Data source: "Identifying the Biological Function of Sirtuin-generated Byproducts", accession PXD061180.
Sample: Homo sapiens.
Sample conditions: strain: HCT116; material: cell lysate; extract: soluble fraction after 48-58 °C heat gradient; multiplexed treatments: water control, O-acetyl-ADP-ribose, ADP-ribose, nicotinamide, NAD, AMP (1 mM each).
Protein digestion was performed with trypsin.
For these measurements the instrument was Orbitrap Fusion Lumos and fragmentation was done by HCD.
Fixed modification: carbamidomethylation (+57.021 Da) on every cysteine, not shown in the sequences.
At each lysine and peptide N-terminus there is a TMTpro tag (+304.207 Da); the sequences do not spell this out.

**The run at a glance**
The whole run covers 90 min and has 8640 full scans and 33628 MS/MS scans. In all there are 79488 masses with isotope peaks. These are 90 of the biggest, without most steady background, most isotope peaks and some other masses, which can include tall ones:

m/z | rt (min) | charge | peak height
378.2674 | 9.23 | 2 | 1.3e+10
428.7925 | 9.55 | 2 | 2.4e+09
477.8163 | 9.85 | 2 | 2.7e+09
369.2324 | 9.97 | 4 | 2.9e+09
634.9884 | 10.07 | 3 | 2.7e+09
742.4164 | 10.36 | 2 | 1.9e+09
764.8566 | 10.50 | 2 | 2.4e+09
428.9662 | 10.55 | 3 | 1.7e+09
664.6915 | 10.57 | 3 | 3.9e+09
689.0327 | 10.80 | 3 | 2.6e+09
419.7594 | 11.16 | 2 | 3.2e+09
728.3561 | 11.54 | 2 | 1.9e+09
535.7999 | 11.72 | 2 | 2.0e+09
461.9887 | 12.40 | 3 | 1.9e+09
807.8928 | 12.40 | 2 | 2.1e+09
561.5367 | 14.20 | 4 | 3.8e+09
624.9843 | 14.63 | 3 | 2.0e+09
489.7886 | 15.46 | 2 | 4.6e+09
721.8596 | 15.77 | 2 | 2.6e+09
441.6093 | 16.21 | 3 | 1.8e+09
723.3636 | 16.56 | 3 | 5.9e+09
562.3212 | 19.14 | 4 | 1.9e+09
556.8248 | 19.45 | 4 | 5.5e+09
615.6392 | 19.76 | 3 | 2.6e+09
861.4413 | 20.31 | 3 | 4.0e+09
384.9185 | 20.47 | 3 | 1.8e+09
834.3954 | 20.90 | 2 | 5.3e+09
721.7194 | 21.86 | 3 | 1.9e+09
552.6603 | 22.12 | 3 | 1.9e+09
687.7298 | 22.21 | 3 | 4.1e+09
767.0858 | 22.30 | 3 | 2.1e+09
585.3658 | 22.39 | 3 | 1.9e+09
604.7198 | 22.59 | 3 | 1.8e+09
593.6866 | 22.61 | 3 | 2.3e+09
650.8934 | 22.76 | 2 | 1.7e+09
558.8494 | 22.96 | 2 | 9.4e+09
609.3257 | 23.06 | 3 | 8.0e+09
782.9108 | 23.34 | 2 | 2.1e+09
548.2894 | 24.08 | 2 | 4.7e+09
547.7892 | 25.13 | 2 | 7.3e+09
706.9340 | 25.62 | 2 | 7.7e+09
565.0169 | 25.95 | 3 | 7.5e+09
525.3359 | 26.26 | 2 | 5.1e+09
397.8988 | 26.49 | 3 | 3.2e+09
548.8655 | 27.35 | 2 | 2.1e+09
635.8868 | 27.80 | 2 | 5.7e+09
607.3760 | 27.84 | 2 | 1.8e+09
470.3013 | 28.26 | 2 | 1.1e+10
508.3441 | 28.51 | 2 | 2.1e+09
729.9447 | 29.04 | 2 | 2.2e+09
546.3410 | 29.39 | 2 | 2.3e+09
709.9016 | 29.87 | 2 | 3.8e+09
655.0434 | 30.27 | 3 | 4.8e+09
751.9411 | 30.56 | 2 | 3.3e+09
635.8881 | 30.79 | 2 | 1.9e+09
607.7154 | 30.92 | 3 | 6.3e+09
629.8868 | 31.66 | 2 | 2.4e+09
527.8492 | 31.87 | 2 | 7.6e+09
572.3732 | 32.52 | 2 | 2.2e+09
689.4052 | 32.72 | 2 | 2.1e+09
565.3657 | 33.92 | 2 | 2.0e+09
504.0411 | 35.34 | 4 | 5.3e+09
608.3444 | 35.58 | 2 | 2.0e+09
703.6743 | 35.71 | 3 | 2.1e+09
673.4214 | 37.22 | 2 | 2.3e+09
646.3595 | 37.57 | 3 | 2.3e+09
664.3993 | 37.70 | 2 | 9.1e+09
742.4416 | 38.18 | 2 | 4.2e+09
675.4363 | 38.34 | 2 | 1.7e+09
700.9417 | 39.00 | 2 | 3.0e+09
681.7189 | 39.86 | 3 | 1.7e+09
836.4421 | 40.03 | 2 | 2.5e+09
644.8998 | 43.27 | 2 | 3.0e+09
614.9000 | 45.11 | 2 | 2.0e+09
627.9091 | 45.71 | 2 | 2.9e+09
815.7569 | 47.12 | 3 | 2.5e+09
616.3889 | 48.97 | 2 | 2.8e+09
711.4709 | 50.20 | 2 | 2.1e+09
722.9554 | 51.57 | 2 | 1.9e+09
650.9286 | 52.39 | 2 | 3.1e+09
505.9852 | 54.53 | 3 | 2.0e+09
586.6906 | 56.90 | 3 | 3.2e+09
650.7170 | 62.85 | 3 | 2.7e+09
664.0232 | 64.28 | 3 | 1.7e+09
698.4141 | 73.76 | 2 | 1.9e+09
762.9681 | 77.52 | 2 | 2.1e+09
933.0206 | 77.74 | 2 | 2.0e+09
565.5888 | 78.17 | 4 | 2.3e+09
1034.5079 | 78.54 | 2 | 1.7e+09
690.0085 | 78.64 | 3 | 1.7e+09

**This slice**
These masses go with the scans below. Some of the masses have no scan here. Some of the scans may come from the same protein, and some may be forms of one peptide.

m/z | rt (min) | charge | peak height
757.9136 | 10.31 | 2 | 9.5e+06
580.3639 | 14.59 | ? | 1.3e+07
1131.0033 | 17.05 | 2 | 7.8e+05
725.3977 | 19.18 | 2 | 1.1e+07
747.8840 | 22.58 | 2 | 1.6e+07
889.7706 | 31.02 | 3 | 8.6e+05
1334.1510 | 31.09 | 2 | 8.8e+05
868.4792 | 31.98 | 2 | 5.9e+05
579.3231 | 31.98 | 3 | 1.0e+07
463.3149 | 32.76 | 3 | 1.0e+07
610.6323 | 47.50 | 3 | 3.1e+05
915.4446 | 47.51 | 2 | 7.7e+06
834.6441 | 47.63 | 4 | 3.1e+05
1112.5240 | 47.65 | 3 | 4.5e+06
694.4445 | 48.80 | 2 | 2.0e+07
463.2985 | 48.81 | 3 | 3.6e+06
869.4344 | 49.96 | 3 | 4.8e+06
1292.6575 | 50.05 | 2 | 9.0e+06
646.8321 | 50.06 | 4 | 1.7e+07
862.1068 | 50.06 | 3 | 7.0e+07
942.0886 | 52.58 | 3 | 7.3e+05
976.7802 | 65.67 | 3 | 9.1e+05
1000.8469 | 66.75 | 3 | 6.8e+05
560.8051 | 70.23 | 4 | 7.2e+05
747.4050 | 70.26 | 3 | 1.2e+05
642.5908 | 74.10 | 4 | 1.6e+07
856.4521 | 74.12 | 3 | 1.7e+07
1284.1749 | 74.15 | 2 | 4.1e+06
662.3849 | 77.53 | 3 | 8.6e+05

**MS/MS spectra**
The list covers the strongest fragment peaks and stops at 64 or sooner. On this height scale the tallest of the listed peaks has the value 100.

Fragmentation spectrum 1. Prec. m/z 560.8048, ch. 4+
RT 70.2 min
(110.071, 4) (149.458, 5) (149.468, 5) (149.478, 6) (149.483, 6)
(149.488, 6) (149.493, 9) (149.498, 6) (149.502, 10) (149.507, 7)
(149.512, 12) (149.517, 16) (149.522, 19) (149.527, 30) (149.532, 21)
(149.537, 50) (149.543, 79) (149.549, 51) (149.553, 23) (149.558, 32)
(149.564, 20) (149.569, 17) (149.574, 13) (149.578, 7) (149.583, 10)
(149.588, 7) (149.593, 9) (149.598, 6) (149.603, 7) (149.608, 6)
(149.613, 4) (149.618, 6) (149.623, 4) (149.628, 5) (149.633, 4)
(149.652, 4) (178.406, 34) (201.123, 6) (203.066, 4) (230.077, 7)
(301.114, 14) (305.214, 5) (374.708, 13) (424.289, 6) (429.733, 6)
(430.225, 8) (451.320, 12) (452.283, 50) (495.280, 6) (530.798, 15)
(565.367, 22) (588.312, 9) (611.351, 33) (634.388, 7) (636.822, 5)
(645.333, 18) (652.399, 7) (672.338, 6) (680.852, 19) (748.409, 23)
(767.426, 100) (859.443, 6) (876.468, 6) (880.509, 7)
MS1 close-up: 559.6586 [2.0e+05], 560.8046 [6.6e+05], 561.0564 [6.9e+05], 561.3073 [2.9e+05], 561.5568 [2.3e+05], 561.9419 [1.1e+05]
Putative peptide: FISDIANDALQHCK
Assignment confidence: 99%
Source protein: Transcription initiation factor TFIID subunit 10 (TAF10, Q12962)
Fragment ions: 451.32 (y1), 611.35 (y2), 748.41 (y3), 374.71 (y3^2), 876.47 (y4), 495.28 (y5^2), 530.80 (y6^2), 588.31 (y7^2), 645.33 (y8^2), 680.85 (y9^2), 452.28 (b1), 565.37 (b2), 652.40 (b3), 767.43 (b4), 880.51 (b5), 859.44 (y4-17), 430.23 (y4-17^2), 636.82 (y8-17^2), 672.34 (y9-17^2), 634.39 (b3-18), 424.29 (a1), 301.11 (AND internal), 110.07 (immonium H), 305.21 (cleaved tag)

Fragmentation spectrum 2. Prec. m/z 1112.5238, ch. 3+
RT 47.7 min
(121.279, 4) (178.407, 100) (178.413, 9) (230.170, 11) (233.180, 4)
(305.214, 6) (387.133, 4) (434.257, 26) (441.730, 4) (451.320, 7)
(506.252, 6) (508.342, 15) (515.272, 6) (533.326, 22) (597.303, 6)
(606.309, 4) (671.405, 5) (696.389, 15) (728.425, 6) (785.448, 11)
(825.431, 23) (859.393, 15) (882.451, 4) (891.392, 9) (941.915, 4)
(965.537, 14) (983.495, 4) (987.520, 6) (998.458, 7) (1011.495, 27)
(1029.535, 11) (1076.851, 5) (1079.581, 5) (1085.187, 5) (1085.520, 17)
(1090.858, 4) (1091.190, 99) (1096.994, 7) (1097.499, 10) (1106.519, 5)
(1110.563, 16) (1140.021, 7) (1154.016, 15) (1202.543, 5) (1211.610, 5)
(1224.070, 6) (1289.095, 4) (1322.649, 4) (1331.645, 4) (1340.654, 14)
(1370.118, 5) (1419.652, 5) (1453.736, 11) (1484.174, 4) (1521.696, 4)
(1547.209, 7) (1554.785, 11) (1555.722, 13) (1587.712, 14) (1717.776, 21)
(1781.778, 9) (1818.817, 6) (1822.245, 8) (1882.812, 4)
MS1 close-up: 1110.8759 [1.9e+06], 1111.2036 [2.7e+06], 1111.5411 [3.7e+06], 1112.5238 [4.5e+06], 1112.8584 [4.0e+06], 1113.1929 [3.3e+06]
Putative peptide: EVYEGEVTELTPCETENPM[+15.9949]GGYGK and a sodium ion in place of a proton (+21.982 Da), position not fixed by the fragments
Assignment confidence: 90%
Source protein: RuvB-like 1 (RUVBL1, Q9Y265)
Fragment ions: 451.32 (y1), 508.34 (y2), 671.41 (y3), 728.43 (y4), 785.45 (y5), 1029.54 (y7), 515.27 (y7^2), 1781.78 (y13), 891.39 (y13^2), 1882.81 (y14), 941.92 (y14^2), 998.46 (y15^2), 434.26 (b1), 533.33 (b2), 696.39 (b3), 825.43 (b4), 882.45 (b5), 1011.50 (b6), 1110.56 (b7), 1211.61 (b8), 1340.65 (b9), 1453.74 (b10), 1554.79 (b11), 965.54 (y7-64), 1079.58 (y8-64), 1717.78 (y13-64), 859.39 (y13-64^2), 1818.82 (y14-64), 1322.65 (b9-18), 983.50 (a6), 1091.19 (p-64^3), 1106.52 (p-18^3), 305.21 (cleaved tag)

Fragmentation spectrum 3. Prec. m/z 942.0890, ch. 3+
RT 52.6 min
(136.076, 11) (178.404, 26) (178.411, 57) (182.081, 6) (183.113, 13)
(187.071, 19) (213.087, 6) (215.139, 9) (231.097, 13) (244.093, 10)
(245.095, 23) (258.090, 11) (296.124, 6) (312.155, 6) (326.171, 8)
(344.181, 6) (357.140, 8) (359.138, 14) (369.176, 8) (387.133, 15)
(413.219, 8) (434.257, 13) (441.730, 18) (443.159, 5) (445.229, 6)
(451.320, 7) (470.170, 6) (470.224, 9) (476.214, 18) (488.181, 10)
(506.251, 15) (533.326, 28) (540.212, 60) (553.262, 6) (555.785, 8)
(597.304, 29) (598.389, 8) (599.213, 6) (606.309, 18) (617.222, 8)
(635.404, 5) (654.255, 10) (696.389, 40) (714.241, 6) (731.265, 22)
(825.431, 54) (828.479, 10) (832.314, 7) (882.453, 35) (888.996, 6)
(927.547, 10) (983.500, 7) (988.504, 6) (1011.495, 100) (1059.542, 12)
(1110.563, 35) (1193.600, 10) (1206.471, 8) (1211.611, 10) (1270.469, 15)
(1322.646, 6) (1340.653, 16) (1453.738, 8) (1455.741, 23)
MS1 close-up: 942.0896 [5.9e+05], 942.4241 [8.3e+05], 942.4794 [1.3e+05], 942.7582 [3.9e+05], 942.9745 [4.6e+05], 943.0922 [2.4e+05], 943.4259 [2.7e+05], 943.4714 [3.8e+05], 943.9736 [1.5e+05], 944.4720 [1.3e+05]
Compared with scan 2, this peptide measures about 511.30 Da lighter. The peaks in common include scan 2's b3, b4, b5, b6, b7, b8, b9 and b10. Moved by the same mass: scan 2's y13 to 1270.47 (y11 here).
Putative peptide: EVYEGEVTELTPCETENPM[+15.9949]GGY
Assignment confidence: 99%
Source protein: RuvB-like 1 (RUVBL1, Q9Y265)
Fragment ions: 182.08 (y1), 296.12 (y3), 443.16 (y4), 540.21 (y5), 654.26 (y6), 1270.47 (y11), 434.26 (b1), 533.33 (b2), 696.39 (b3), 825.43 (b4), 882.45 (b5), 1011.50 (b6), 1110.56 (b7), 1211.61 (b8), 1340.65 (b9), 1453.74 (b10), 476.21 (y5-64), 1206.47 (y11-64), 1193.60 (b8-18), 1322.65 (b9-18), 983.50 (a6), 187.07 (EG internal), 213.09 (TE-18 internal), 215.14 (LT internal), 231.10 (TE internal), 244.09 (EN internal), 245.10 (PM[+15.9949] internal), 258.09 (PC internal), 326.17 (TEL-18 internal), 344.18 (TEL internal), 359.14 (TPC internal), 387.13 (PCE internal), 445.23 (TELT internal), 488.18 (TPCE internal), 617.22 (PCETE internal), 731.27 (PCETEN internal), 136.08 (immonium Y)

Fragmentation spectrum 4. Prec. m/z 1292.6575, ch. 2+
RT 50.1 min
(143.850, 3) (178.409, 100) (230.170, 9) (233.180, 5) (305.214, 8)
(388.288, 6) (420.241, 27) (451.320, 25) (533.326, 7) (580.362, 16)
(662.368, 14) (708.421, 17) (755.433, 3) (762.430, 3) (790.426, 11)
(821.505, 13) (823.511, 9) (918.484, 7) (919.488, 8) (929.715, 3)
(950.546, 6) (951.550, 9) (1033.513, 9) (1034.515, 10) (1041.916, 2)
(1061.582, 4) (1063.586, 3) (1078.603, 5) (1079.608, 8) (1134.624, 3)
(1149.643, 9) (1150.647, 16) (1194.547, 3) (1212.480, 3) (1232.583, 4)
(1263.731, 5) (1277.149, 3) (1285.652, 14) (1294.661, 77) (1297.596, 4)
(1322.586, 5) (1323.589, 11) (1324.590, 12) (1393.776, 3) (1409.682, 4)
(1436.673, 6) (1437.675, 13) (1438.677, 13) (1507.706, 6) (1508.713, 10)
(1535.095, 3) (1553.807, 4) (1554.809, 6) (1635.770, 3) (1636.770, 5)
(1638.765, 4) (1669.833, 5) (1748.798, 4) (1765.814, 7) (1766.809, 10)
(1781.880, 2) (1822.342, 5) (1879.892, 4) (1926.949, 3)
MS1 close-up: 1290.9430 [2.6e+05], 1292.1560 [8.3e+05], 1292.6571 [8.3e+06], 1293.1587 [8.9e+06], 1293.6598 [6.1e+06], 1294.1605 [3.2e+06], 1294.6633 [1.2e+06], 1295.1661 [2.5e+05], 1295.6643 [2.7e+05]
Putative peptide: DLEQQDCEIAQEIQEK
Assignment confidence: 99%
Source protein: Coiled-coil domain-containing protein 50 (CCDC50, Q8IVM0)
Fragment ions: 451.32 (y1), 580.36 (y2), 708.42 (y3), 821.51 (y4), 950.55 (y5), 1078.60 (y6), 1149.64 (y7), 420.24 (b1), 533.33 (b2), 662.37 (b3), 790.43 (b4), 918.48 (b5), 1033.51 (b6), 1322.59 (b8), 1061.58 (y6-17), 762.43 (a4), 305.21 (cleaved tag), 919.49 (b5 iso1), 1034.52 (b6 iso1)

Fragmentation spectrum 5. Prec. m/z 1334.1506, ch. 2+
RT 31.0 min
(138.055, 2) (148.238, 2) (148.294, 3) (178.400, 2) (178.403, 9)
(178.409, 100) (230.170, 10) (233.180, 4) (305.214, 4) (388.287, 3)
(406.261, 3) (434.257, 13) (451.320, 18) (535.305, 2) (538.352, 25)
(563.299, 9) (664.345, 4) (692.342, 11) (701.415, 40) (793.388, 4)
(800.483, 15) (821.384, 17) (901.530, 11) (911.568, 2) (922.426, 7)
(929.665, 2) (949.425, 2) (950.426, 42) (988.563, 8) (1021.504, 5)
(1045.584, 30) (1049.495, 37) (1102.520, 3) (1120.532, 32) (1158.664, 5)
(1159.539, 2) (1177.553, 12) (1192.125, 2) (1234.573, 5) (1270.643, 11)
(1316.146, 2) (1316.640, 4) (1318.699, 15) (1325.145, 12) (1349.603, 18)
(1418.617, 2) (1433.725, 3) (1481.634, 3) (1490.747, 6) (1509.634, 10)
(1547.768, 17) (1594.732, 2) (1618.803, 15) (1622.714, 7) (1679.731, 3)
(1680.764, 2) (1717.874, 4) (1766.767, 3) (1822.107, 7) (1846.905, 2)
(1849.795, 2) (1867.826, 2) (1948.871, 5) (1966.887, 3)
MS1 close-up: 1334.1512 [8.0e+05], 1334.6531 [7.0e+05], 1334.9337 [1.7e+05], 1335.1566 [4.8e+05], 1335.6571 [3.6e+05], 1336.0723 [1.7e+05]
Putative peptide: EEEEEVAGGDCIGSTVYSK
Assignment confidence: 99%
Source protein: Protein SAAL1 (SAAL1, Q96ER3)
Fragment ions: 451.32 (y1), 538.35 (y2), 701.42 (y3), 800.48 (y4), 901.53 (y5), 988.56 (y6), 1045.58 (y7), 1158.66 (y8), 1318.70 (y9), 1433.73 (y10), 1490.75 (y11), 1547.77 (y12), 1618.80 (y13), 1717.87 (y14), 1846.91 (y15), 434.26 (b1), 563.30 (b2), 692.34 (b3), 821.38 (b4), 950.43 (b5), 1049.50 (b6), 1120.53 (b7), 1177.55 (b8), 1234.57 (b9), 1349.60 (b10), 1509.63 (b11), 1622.71 (b12), 1679.73 (b13), 1766.77 (b14), 1867.83 (b15), 1966.89 (b16), 1102.52 (b7-18), 1159.54 (b8-18), 1849.80 (b15-18), 1948.87 (b16-18), 406.26 (a1), 535.31 (a2), 664.35 (a3), 793.39 (a4), 922.43 (a5), 1021.50 (a6), 1481.63 (a11), 1594.73 (a12), 1325.15 (p-18^2), 305.21 (cleaved tag)

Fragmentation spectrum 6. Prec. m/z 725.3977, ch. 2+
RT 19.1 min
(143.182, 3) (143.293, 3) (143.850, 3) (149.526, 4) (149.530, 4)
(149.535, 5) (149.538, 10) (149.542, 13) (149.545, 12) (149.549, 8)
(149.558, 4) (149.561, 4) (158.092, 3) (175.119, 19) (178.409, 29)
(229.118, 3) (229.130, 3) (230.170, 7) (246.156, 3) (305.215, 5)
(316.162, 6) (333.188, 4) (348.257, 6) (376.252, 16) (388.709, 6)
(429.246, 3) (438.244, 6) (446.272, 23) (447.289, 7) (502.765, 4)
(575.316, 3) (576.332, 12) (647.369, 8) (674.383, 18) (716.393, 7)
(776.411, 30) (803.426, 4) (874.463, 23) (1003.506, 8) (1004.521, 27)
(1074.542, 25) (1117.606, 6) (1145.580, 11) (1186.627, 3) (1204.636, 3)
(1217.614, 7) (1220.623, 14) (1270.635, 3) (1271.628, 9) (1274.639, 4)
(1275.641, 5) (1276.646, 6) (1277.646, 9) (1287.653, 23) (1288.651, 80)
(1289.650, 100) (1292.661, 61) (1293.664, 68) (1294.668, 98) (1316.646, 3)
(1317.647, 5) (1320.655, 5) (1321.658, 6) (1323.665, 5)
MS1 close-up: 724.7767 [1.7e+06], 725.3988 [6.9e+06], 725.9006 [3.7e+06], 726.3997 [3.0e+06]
Putative peptide: AAEAEVELSAR
Assignment confidence: 99%
Source protein: Aldehyde dehydrogenase family 16 member A1 (ALDH16A1, Q8IZ83)
Fragment ions: 175.12 (y1), 246.16 (y2), 333.19 (y3), 446.27 (y4), 575.32 (y5), 674.38 (y6), 803.43 (y7), 874.46 (y8), 1003.51 (y9), 1074.54 (y10), 376.25 (b1), 447.29 (b2), 576.33 (b3), 647.37 (b4), 776.41 (b5), 1004.52 (b7), 1117.61 (b8), 1204.64 (b9), 158.09 (y1-17), 229.13 (y2-17), 316.16 (y3-17), 429.25 (y4-17), 1186.63 (b9-18), 348.26 (a1), 716.39 (p-18^2), 305.22 (cleaved tag)

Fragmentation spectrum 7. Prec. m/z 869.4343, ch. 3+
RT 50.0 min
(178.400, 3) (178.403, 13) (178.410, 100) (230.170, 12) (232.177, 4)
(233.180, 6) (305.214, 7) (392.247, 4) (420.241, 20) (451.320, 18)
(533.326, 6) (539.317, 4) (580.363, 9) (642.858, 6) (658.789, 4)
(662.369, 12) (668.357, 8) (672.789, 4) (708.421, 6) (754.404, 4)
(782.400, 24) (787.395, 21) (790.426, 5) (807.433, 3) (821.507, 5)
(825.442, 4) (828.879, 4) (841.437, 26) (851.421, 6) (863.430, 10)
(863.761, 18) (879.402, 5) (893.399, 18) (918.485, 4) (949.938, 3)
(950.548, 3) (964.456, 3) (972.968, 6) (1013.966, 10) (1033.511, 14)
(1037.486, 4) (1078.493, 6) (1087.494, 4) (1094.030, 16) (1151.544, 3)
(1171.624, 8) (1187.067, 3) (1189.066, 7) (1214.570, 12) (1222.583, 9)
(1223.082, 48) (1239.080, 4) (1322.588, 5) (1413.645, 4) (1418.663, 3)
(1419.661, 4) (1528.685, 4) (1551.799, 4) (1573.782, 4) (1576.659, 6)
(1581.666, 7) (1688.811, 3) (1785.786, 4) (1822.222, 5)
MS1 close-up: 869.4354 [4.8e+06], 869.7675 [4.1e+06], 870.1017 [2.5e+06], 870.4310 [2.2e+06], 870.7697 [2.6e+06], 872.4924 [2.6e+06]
Putative peptide: unknown

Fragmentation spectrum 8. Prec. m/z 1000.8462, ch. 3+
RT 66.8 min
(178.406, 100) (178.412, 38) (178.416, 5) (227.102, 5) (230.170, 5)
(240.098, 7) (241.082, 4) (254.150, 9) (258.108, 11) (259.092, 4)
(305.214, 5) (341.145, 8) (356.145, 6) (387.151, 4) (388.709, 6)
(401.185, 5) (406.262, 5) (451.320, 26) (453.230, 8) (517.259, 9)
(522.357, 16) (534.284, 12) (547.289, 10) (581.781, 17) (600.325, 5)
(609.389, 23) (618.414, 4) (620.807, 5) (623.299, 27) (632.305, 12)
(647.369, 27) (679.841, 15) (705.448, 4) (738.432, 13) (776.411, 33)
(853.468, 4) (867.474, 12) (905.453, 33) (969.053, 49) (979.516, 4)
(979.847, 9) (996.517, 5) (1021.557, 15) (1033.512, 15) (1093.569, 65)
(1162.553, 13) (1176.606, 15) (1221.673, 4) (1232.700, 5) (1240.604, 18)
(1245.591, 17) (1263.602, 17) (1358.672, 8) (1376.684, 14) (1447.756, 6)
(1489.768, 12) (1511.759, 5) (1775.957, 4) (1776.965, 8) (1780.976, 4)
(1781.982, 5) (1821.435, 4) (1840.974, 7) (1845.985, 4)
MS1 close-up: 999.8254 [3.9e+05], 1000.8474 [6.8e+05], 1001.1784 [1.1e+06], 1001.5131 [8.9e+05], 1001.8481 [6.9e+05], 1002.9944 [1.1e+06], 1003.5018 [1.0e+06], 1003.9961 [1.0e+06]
Putative peptide: NDIEEQETLLGTIM[+15.9949]PEEESAK
Assignment confidence: 99%
Source protein: DNA repair protein RAD50 (RAD50, Q92878)
Fragment ions: 451.32 (y1), 522.36 (y2), 609.39 (y3), 738.43 (y4), 867.47 (y5), 996.52 (y6), 1093.57 (y7), 547.29 (y7^2), 1240.60 (y8), 620.81 (y8^2), 1511.76 (y11), 534.28 (b2), 647.37 (b3), 776.41 (b4), 905.45 (b5), 1033.51 (b6), 1162.55 (b7), 1263.60 (b8), 1376.68 (b9), 1489.77 (b10), 1176.61 (y8-64), 1447.76 (y11-64), 517.26 (b2-17), 1245.59 (b8-18), 1358.67 (b9-18), 979.52 (p-64^3), 227.10 (PE internal), 240.10 (EQ-18 internal), 241.08 (EE-18 internal), 258.11 (EQ internal), 259.09 (EE internal), 356.15 (PEE internal), 387.15 (EEQ internal), 305.21 (cleaved tag), 979.85 (p-64^3 iso1)
Probable second peptide in the scan: TM[+15.9949]AGVSLPAPGVPAWAR/2 at m/z 1001.05, with 600.33 (y5), 853.47 (y8), 1021.56 (y10), 1221.67 (y12)

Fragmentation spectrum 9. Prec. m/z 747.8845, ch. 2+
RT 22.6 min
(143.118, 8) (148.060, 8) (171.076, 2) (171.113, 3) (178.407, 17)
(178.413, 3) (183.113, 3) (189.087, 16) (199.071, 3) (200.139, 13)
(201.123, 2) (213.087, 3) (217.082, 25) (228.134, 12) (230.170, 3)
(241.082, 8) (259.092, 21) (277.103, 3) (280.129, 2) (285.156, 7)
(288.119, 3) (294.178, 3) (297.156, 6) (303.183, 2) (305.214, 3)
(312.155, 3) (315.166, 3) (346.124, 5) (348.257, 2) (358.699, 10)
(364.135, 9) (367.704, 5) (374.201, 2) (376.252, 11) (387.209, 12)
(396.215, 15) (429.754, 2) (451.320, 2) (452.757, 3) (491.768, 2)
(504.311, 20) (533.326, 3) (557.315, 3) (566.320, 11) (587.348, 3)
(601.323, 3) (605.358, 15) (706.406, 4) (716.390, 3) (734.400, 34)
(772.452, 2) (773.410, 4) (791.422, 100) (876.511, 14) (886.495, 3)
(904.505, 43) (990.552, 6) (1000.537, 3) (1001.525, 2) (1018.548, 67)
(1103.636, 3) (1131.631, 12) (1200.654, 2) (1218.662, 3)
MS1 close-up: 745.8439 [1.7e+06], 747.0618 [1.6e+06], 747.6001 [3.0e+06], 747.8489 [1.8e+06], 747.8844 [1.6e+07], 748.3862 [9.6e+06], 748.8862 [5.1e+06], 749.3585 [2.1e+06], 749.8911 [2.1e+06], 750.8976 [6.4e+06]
Putative peptide: AQTEGINISEE
Assignment confidence: 99%
Source protein: RuvB-like 1 (RUVBL1, Q9Y265)
Fragment ions: 148.06 (y1), 277.10 (y2), 364.14 (y3), 376.25 (b1), 504.31 (b2), 605.36 (b3), 734.40 (b4), 791.42 (b5), 904.51 (b6), 1018.55 (b7), 1131.63 (b8), 1218.66 (b9), 259.09 (y2-18), 346.12 (y3-18), 587.35 (b3-18), 716.39 (b4-18), 773.41 (b5-18), 886.50 (b6-18), 1000.54 (b7-18), 1001.53 (b7-17), 1200.65 (b9-18), 348.26 (a1), 706.41 (a4), 876.51 (a6), 990.55 (a7), 1103.64 (a8), 143.12 (GI-28 internal), 171.11 (GI internal), 183.11 (IS-18 internal), 189.09 (SE-28 internal), 199.07 (SE-18 internal), 200.14 (IN-28 internal), 201.12 (IS internal), 217.08 (SE internal), 228.13 (IN internal), 285.16 (GIN internal), 288.12 (TEG internal), 297.16 (NIS-18 internal), 315.17 (NIS internal), 305.21 (cleaved tag)

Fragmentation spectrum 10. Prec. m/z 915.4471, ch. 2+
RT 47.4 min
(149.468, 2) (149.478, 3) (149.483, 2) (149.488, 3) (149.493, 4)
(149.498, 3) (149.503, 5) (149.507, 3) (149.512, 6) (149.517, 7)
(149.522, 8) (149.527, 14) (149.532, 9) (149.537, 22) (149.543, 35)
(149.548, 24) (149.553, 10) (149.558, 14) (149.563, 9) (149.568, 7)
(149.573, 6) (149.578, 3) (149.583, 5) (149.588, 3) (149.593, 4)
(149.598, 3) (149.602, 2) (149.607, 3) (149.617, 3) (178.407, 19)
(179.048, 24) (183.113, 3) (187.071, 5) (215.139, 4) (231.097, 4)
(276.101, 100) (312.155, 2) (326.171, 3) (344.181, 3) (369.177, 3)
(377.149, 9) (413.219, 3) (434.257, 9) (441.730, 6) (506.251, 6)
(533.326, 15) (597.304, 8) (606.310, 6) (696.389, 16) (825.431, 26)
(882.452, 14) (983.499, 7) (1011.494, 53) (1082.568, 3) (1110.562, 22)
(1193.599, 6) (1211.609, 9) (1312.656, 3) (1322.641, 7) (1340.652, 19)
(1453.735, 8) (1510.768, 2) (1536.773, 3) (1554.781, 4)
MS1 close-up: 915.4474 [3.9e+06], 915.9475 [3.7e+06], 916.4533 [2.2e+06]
Compared with scan 3, this peptide measures about 994.37 Da lighter. The peaks in common include that scan's b3, b4, b5, b6, b7, b8, b9 and b10. Shifted by that mass: that scan's y11 to 276.10 (y2 here).
Putative peptide: EVYEGEVTELTPC
Assignment confidence: 99%
Source protein: RuvB-like 1 (RUVBL1, Q9Y265)
Fragment ions: 179.05 (y1), 276.10 (y2), 377.15 (y3), 434.26 (b1), 533.33 (b2), 696.39 (b3), 825.43 (b4), 882.45 (b5), 1011.49 (b6), 1110.56 (b7), 1211.61 (b8), 1340.65 (b9), 1453.74 (b10), 1554.78 (b11), 1193.60 (b8-18), 1322.64 (b9-18), 1536.77 (b11-18), 983.50 (a6), 1082.57 (a7), 1312.66 (a9), 187.07 (EG internal), 215.14 (LT internal), 231.10 (TE internal), 326.17 (TEL-18 internal), 344.18 (TEL internal)

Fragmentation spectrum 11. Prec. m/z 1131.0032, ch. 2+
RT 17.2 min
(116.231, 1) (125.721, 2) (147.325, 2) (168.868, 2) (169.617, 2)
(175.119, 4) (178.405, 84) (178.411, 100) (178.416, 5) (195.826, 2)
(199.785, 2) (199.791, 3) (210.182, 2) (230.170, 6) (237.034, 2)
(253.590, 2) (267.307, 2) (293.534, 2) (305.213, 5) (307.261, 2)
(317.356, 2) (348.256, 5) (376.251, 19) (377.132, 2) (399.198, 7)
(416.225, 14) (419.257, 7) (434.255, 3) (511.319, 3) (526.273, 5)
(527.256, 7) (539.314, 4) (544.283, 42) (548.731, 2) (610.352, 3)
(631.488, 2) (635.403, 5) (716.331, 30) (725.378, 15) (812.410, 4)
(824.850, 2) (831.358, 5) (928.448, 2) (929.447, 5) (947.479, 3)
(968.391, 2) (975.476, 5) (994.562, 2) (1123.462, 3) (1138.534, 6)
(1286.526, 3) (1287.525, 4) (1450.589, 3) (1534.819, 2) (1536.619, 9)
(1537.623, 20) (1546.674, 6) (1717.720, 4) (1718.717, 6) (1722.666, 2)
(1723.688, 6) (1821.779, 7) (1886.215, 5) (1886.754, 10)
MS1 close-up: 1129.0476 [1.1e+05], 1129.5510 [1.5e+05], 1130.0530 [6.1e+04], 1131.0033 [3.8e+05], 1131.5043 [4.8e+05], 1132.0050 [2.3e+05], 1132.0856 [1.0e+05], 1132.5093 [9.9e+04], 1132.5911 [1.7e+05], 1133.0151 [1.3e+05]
Putative peptide: AYADSYYYEDGDQPGSR
Assignment confidence: 99%
Source protein: a variant or close relative of Coiled-coil domain-containing protein 50 (CCDC50, Q8IVM0)
Fragment ions: 175.12 (y1), 416.23 (y4), 544.28 (y5), 716.33 (y7), 831.36 (y8), 1123.46 (y10), 1286.53 (y11), 1536.62 (y13), 376.25 (b1), 539.31 (b2), 610.35 (b3), 725.38 (b4), 812.41 (b5), 975.48 (b6), 1138.53 (b7), 1717.72 (b12), 399.20 (y4-17), 526.27 (y5-18), 527.26 (y5-17), 348.26 (a1), 511.32 (a2), 947.48 (a6), 305.21 (cleaved tag), 1287.53 (y11 iso1), 1718.72 (b12 iso1)

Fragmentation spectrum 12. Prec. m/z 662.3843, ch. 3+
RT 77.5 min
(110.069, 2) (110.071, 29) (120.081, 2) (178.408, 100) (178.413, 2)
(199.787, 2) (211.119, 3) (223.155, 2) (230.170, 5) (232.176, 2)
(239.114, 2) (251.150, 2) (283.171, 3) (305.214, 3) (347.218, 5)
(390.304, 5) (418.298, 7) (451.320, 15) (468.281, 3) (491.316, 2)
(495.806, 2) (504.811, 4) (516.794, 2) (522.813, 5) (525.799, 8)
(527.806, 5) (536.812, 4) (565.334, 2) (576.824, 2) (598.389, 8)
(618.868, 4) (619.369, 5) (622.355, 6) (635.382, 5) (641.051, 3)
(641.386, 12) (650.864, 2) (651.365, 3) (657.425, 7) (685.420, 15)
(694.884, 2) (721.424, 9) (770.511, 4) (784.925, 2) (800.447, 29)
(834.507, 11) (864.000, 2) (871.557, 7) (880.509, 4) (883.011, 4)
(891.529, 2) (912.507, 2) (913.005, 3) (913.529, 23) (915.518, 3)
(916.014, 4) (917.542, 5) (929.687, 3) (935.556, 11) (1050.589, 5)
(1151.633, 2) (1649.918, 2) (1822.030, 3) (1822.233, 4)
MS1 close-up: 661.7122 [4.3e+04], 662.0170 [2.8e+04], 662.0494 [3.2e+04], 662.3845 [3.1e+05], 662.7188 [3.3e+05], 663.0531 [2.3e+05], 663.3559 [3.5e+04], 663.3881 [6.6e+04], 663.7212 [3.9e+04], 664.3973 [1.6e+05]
Putative peptide: IM[+15.9949]GVLTHLDSFK
Assignment confidence: 99%
Source protein: Ribosome biogenesis protein BMS1 homolog (BMS1, Q14692)
Fragment ions: 451.32 (y1), 598.39 (y2), 685.42 (y3), 800.45 (y4), 913.53 (y5), 1050.59 (y6), 525.80 (y6^2), 1151.63 (y7), 418.30 (b1), 565.33 (b2), 622.36 (b3), 721.42 (b4), 834.51 (b5), 935.56 (b6), 536.81 (b7^2), 650.86 (b9^2), 516.79 (y6-18^2), 657.43 (b4-64), 770.51 (b5-64), 871.56 (b6-64), 917.54 (b6-18), 527.81 (b7-18^2), 390.30 (a1), 641.05 (p-64^3), 211.12 (TH-28 internal), 223.16 (HL-28 internal), 239.11 (TH internal), 251.15 (HL internal), 110.07 (immonium H), 120.08 (immonium F), 305.21 (cleaved tag), 651.37 (b9^2 iso1)

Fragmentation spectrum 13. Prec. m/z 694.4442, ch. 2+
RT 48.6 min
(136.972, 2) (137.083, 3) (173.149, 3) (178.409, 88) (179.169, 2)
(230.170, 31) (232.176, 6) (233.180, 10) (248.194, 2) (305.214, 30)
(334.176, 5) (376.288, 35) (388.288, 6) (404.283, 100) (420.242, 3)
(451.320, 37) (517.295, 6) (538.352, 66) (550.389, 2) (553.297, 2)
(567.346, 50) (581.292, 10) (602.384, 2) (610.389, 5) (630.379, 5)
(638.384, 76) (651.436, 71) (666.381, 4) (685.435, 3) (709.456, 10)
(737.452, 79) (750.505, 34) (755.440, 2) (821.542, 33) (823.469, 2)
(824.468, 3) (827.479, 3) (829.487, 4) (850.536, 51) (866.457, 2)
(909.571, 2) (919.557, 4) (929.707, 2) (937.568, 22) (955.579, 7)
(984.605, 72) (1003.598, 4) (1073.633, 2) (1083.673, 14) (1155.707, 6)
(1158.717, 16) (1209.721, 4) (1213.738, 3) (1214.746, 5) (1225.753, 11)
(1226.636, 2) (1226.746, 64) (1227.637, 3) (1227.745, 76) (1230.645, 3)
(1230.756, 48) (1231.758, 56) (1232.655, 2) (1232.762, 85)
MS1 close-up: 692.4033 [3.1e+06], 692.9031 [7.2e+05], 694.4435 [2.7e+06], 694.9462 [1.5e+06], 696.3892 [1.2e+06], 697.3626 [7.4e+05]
Putative peptide: VYAVLSK
Assignment confidence: 99%
Source protein: Elongation factor-like GTPase 1 (EFL1, Q7Z2Z2)
Fragment ions: 451.32 (y1), 538.35 (y2), 651.44 (y3), 750.51 (y4), 821.54 (y5), 984.61 (y6), 404.28 (b1), 567.35 (b2), 638.38 (b3), 737.45 (b4), 850.54 (b5), 937.57 (b6), 919.56 (b6-18), 376.29 (a1), 610.39 (a3), 709.46 (a4), 909.57 (a6), 685.44 (p-18^2), 334.18 (YAV internal), 305.21 (cleaved tag)

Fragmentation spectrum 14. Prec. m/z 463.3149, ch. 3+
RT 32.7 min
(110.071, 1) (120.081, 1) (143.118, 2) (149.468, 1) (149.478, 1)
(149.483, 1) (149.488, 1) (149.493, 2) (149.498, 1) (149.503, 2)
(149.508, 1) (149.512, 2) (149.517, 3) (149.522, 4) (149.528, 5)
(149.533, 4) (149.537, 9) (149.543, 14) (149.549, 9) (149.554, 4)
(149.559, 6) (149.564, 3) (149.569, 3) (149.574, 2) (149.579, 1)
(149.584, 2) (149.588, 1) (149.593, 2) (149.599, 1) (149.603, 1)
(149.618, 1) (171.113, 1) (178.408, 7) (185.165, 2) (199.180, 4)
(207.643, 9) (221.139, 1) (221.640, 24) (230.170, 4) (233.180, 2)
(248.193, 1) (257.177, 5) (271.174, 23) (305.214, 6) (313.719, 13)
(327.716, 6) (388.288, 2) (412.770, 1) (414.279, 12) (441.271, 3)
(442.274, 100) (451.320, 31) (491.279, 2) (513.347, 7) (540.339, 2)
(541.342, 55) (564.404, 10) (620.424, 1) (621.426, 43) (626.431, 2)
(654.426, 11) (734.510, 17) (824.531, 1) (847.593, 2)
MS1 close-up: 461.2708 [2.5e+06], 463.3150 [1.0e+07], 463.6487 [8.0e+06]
Putative peptide: HVIIGLK
Assignment confidence: 99%
Source protein: RuvB-like 1 (RUVBL1, Q9Y265)
Fragment ions: 451.32 (y1), 564.40 (y2), 621.43 (y3), 734.51 (y4), 847.59 (y5), 442.27 (b1), 221.64 (b1^2), 541.34 (b2), 271.17 (b2^2), 654.43 (b3), 327.72 (b3^2), 824.53 (b5), 412.77 (b5^2), 414.28 (a1), 513.35 (a2), 626.43 (a3), 143.12 (IG-28 internal), 171.11 (IG internal), 110.07 (immonium H), 305.21 (cleaved tag)

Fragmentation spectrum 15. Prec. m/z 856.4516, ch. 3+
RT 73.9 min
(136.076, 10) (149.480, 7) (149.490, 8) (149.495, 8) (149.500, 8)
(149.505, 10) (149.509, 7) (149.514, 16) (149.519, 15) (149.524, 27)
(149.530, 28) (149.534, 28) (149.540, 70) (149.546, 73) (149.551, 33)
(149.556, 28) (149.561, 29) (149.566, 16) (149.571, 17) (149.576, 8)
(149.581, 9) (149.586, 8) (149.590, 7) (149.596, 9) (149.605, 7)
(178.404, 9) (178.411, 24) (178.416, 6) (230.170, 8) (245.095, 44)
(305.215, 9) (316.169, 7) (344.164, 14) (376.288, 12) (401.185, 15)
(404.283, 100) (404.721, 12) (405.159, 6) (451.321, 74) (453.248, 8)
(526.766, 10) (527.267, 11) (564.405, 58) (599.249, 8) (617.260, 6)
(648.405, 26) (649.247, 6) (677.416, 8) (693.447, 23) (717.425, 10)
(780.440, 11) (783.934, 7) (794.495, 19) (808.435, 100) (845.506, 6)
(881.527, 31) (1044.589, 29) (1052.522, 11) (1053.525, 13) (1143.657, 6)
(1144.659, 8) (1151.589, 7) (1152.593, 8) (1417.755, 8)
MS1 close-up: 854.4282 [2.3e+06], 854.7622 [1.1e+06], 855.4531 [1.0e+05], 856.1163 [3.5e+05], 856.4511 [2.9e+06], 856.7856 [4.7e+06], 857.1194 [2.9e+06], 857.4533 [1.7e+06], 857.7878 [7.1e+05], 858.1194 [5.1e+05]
Putative peptide: VPFCPM[+15.9949]VGSEVYSTEIK
Assignment confidence: 99%
Source protein: RuvB-like 1 (RUVBL1, Q9Y265)
Fragment ions: 451.32 (y1), 564.41 (y2), 693.45 (y3), 794.50 (y4), 881.53 (y5), 1044.59 (y6), 1143.66 (y7), 404.28 (b1), 648.41 (b3), 808.44 (b4), 1052.52 (b6), 1151.59 (b7), 376.29 (a1), 780.44 (a4), 245.10 (PM[+15.9949] internal), 344.16 (PM[+15.9949]V internal), 401.19 (PM[+15.9949]VG internal), 405.16 (PFC internal), 617.26 (PM[+15.9949]VGSE internal), 649.25 (PFCPM[+15.9949] internal), 136.08 (immonium Y), 305.22 (cleaved tag), 1053.53 (b6 iso1), 1152.59 (b7 iso1)

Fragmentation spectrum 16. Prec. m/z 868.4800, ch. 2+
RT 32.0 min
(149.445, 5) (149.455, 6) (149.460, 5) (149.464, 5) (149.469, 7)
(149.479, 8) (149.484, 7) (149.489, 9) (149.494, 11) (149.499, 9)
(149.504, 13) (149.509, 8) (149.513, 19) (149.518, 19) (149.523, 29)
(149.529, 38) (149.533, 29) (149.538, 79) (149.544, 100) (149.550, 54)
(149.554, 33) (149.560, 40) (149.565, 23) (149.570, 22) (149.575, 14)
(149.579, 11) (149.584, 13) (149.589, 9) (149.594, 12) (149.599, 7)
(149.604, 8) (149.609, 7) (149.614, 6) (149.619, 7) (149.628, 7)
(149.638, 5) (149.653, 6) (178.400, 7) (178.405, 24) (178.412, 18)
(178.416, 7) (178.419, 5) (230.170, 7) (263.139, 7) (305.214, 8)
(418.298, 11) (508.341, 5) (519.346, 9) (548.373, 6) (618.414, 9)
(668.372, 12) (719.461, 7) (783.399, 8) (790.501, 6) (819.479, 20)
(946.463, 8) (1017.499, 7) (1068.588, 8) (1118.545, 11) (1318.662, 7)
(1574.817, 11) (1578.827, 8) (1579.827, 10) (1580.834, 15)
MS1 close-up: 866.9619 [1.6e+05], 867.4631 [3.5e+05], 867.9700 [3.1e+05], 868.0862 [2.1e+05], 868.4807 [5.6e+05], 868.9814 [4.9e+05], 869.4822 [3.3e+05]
Putative peptide: LTVTAYDCGK
Assignment confidence: 90%
Source protein: Calsyntenin-1 (CLSTN1, O94985)
Fragment ions: 508.34 (y2), 668.37 (y3), 783.40 (y4), 946.46 (y5), 1017.50 (y6), 1118.55 (y7), 1318.66 (y9), 418.30 (b1), 519.35 (b2), 618.41 (b3), 719.46 (b4), 790.50 (b5), 1068.59 (b7), 305.21 (cleaved tag)

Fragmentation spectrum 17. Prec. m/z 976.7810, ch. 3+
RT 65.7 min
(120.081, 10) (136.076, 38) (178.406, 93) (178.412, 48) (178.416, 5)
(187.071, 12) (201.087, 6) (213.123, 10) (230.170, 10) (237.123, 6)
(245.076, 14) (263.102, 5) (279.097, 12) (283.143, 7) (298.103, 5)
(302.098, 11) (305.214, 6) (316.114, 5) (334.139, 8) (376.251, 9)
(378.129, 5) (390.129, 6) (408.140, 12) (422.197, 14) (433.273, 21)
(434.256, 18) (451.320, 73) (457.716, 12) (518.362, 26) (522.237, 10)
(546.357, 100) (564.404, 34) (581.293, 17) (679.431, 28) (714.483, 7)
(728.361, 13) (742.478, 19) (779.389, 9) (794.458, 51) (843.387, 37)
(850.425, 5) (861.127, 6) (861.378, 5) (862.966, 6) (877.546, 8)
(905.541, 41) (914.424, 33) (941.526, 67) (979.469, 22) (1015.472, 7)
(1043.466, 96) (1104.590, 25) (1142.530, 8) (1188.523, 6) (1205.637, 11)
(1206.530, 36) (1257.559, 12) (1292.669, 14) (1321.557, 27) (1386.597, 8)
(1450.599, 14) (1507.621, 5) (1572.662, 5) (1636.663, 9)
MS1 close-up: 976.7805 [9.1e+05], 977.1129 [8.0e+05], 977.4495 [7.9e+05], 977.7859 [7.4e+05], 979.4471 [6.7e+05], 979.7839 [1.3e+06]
Putative peptide: EM[+15.9949]FDAEYDEGESTYFDDLK
Assignment confidence: 99%
Source protein: Ribosome biogenesis protein BMS1 homolog (BMS1, Q14692)
Fragment ions: 451.32 (y1), 564.40 (y2), 679.43 (y3), 794.46 (y4), 941.53 (y5), 1104.59 (y6), 1205.64 (y7), 1292.67 (y8), 434.26 (b1), 581.29 (b2), 728.36 (b3), 843.39 (b4), 914.42 (b5), 1043.47 (b6), 1206.53 (b7), 1321.56 (b8), 1450.60 (b9), 1507.62 (b10), 1636.66 (b11), 779.39 (b4-64), 850.43 (b5-64), 979.47 (b6-64), 1142.53 (b7-64), 1188.52 (b7-18), 1257.56 (b8-64), 1386.60 (b9-64), 1572.66 (b11-64), 1015.47 (a6), 187.07 (DA internal), 201.09 (AE internal), 245.08 (DE internal), 263.10 (FD internal), 279.10 (YD internal), 298.10 (DAE-18 internal), 302.10 (DEG internal), 316.11 (DAE internal), 334.14 (FDA internal), 378.13 (FDD internal), 390.13 (EYD-18 internal), 408.14 (EYD internal), 120.08 (immonium F), 136.08 (immonium Y), 305.21 (cleaved tag)

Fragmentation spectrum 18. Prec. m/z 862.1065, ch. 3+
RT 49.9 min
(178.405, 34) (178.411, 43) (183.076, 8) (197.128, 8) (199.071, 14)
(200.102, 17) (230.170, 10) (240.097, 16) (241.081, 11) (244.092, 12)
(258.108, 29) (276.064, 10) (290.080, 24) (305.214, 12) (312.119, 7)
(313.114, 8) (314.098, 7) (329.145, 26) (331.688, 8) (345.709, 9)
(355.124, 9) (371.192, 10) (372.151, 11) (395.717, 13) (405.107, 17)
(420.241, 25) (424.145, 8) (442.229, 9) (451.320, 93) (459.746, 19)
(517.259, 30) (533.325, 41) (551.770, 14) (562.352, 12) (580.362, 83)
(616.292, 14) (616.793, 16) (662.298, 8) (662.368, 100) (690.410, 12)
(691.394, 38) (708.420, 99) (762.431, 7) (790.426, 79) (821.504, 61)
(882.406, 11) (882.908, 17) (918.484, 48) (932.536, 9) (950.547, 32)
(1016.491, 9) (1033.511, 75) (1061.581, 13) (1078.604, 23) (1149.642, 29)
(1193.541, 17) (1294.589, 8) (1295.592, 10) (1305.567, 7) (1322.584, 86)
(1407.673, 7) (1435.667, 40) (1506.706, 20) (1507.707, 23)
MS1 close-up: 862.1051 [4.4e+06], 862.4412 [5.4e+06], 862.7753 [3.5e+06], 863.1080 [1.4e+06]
The same neutral mass as scan 4, in a different charge state and at about the same time. Shared peaks include that scan's b8, y1, y2, y3, y4, y5, y6 and y7.
Putative peptide: DLEQQDCEIAQEIQEK
Assignment confidence: 99%
Source protein: Coiled-coil domain-containing protein 50 (CCDC50, Q8IVM0)
Fragment ions: 451.32 (y1), 580.36 (y2), 708.42 (y3), 821.50 (y4), 950.55 (y5), 1078.60 (y6), 1149.64 (y7), 420.24 (b1), 533.33 (b2), 662.37 (b3), 790.43 (b4), 918.48 (b5), 1033.51 (b6), 1193.54 (b7), 1322.58 (b8), 1435.67 (b9), 1506.71 (b10), 562.35 (y2-18), 690.41 (y3-18), 691.39 (y3-17), 345.71 (y3-18^2), 932.54 (y5-18), 1061.58 (y6-17), 1016.49 (b6-17), 1305.57 (b8-17), 762.43 (a4), 1294.59 (a8), 1407.67 (a9), 200.10 (AQ internal), 240.10 (EQ-18 internal), 244.09 (QD internal), 258.11 (EQ internal), 276.06 (DC internal), 290.08 (CE internal), 329.15 (AQE internal), 371.19 (LEQ internal), 372.15 (QQD internal), 405.11 (DCE internal), 442.23 (EIAQ internal), 305.21 (cleaved tag), 1295.59 (a8 iso1), 1507.71 (b10 iso1)

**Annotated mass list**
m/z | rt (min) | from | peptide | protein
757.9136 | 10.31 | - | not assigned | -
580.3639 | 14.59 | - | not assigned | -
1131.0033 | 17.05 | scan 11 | AYADSYYYEDGDQPGSR | a variant or close relative of CCDC50
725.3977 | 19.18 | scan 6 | AAEAEVELSAR | ALDH16A1
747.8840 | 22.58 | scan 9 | AQTEGINISEE | RUVBL1
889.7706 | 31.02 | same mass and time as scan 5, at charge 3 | EEEEEVAGGDCIGSTVYSK | SAAL1
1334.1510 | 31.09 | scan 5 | EEEEEVAGGDCIGSTVYSK | SAAL1
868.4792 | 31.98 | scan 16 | LTVTAYDCGK | CLSTN1
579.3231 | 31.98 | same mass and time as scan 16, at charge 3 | LTVTAYDCGK | CLSTN1
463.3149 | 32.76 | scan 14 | HVIIGLK | RUVBL1
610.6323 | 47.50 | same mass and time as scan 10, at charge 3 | EVYEGEVTELTPC | RUVBL1
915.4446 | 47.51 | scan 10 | EVYEGEVTELTPC | RUVBL1
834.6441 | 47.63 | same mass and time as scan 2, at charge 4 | EVYEGEVTELTPCETENPM[+15.9949]GGYGK with a sodium ion in place of a proton (+21.982 Da); the site is not settled | RUVBL1
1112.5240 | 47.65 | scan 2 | EVYEGEVTELTPCETENPM[+15.9949]GGYGK + a sodium ion in place of a proton (+21.982 Da) (site open) | RUVBL1
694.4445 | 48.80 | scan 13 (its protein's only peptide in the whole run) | VYAVLSK | EFL1 (rests on one peptide)
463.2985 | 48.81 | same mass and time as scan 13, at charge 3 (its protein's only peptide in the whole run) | VYAVLSK | EFL1 (rests on one peptide)
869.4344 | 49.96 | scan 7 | not assigned | -
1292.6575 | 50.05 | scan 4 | DLEQQDCEIAQEIQEK | CCDC50
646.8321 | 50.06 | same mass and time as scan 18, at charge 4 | DLEQQDCEIAQEIQEK | CCDC50
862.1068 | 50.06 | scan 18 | DLEQQDCEIAQEIQEK | CCDC50
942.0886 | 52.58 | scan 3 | EVYEGEVTELTPCETENPM[+15.9949]GGY | RUVBL1
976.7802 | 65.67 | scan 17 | EM[+15.9949]FDAEYDEGESTYFDDLK | BMS1
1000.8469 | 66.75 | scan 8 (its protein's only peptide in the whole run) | NDIEEQETLLGTIM[+15.9949]PEEESAK | RAD50 (rests on one peptide)
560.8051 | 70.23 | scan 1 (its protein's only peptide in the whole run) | FISDIANDALQHCK | TAF10 (rests on one peptide)
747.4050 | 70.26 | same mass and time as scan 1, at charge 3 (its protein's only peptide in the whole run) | FISDIANDALQHCK | TAF10 (rests on one peptide)
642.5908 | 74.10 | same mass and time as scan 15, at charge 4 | VPFCPM[+15.9949]VGSEVYSTEIK | RUVBL1
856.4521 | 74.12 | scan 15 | VPFCPM[+15.9949]VGSEVYSTEIK | RUVBL1
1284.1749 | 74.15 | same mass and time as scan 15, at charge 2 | VPFCPM[+15.9949]VGSEVYSTEIK | RUVBL1
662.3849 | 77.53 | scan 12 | IM[+15.9949]GVLTHLDSFK | BMS1

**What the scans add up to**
- Scans 2, 3, 9, 10, 14 and 15: 6 peptides of RuvB-like 1 (RUVBL1, Q9Y265). These scans cover residues 91-107, 129-152, 156-162 and 379-389 of its 456 residues.
- Scans 4, 11 and 18: 2 peptides of Coiled-coil domain-containing protein 50 (CCDC50, Q8IVM0) or of its close relatives.
- Scans 12 and 17: 2 peptides of Ribosome biogenesis protein BMS1 homolog (BMS1, Q14692). These scans cover residues 179-190 and 834-852 of its 1282 residues.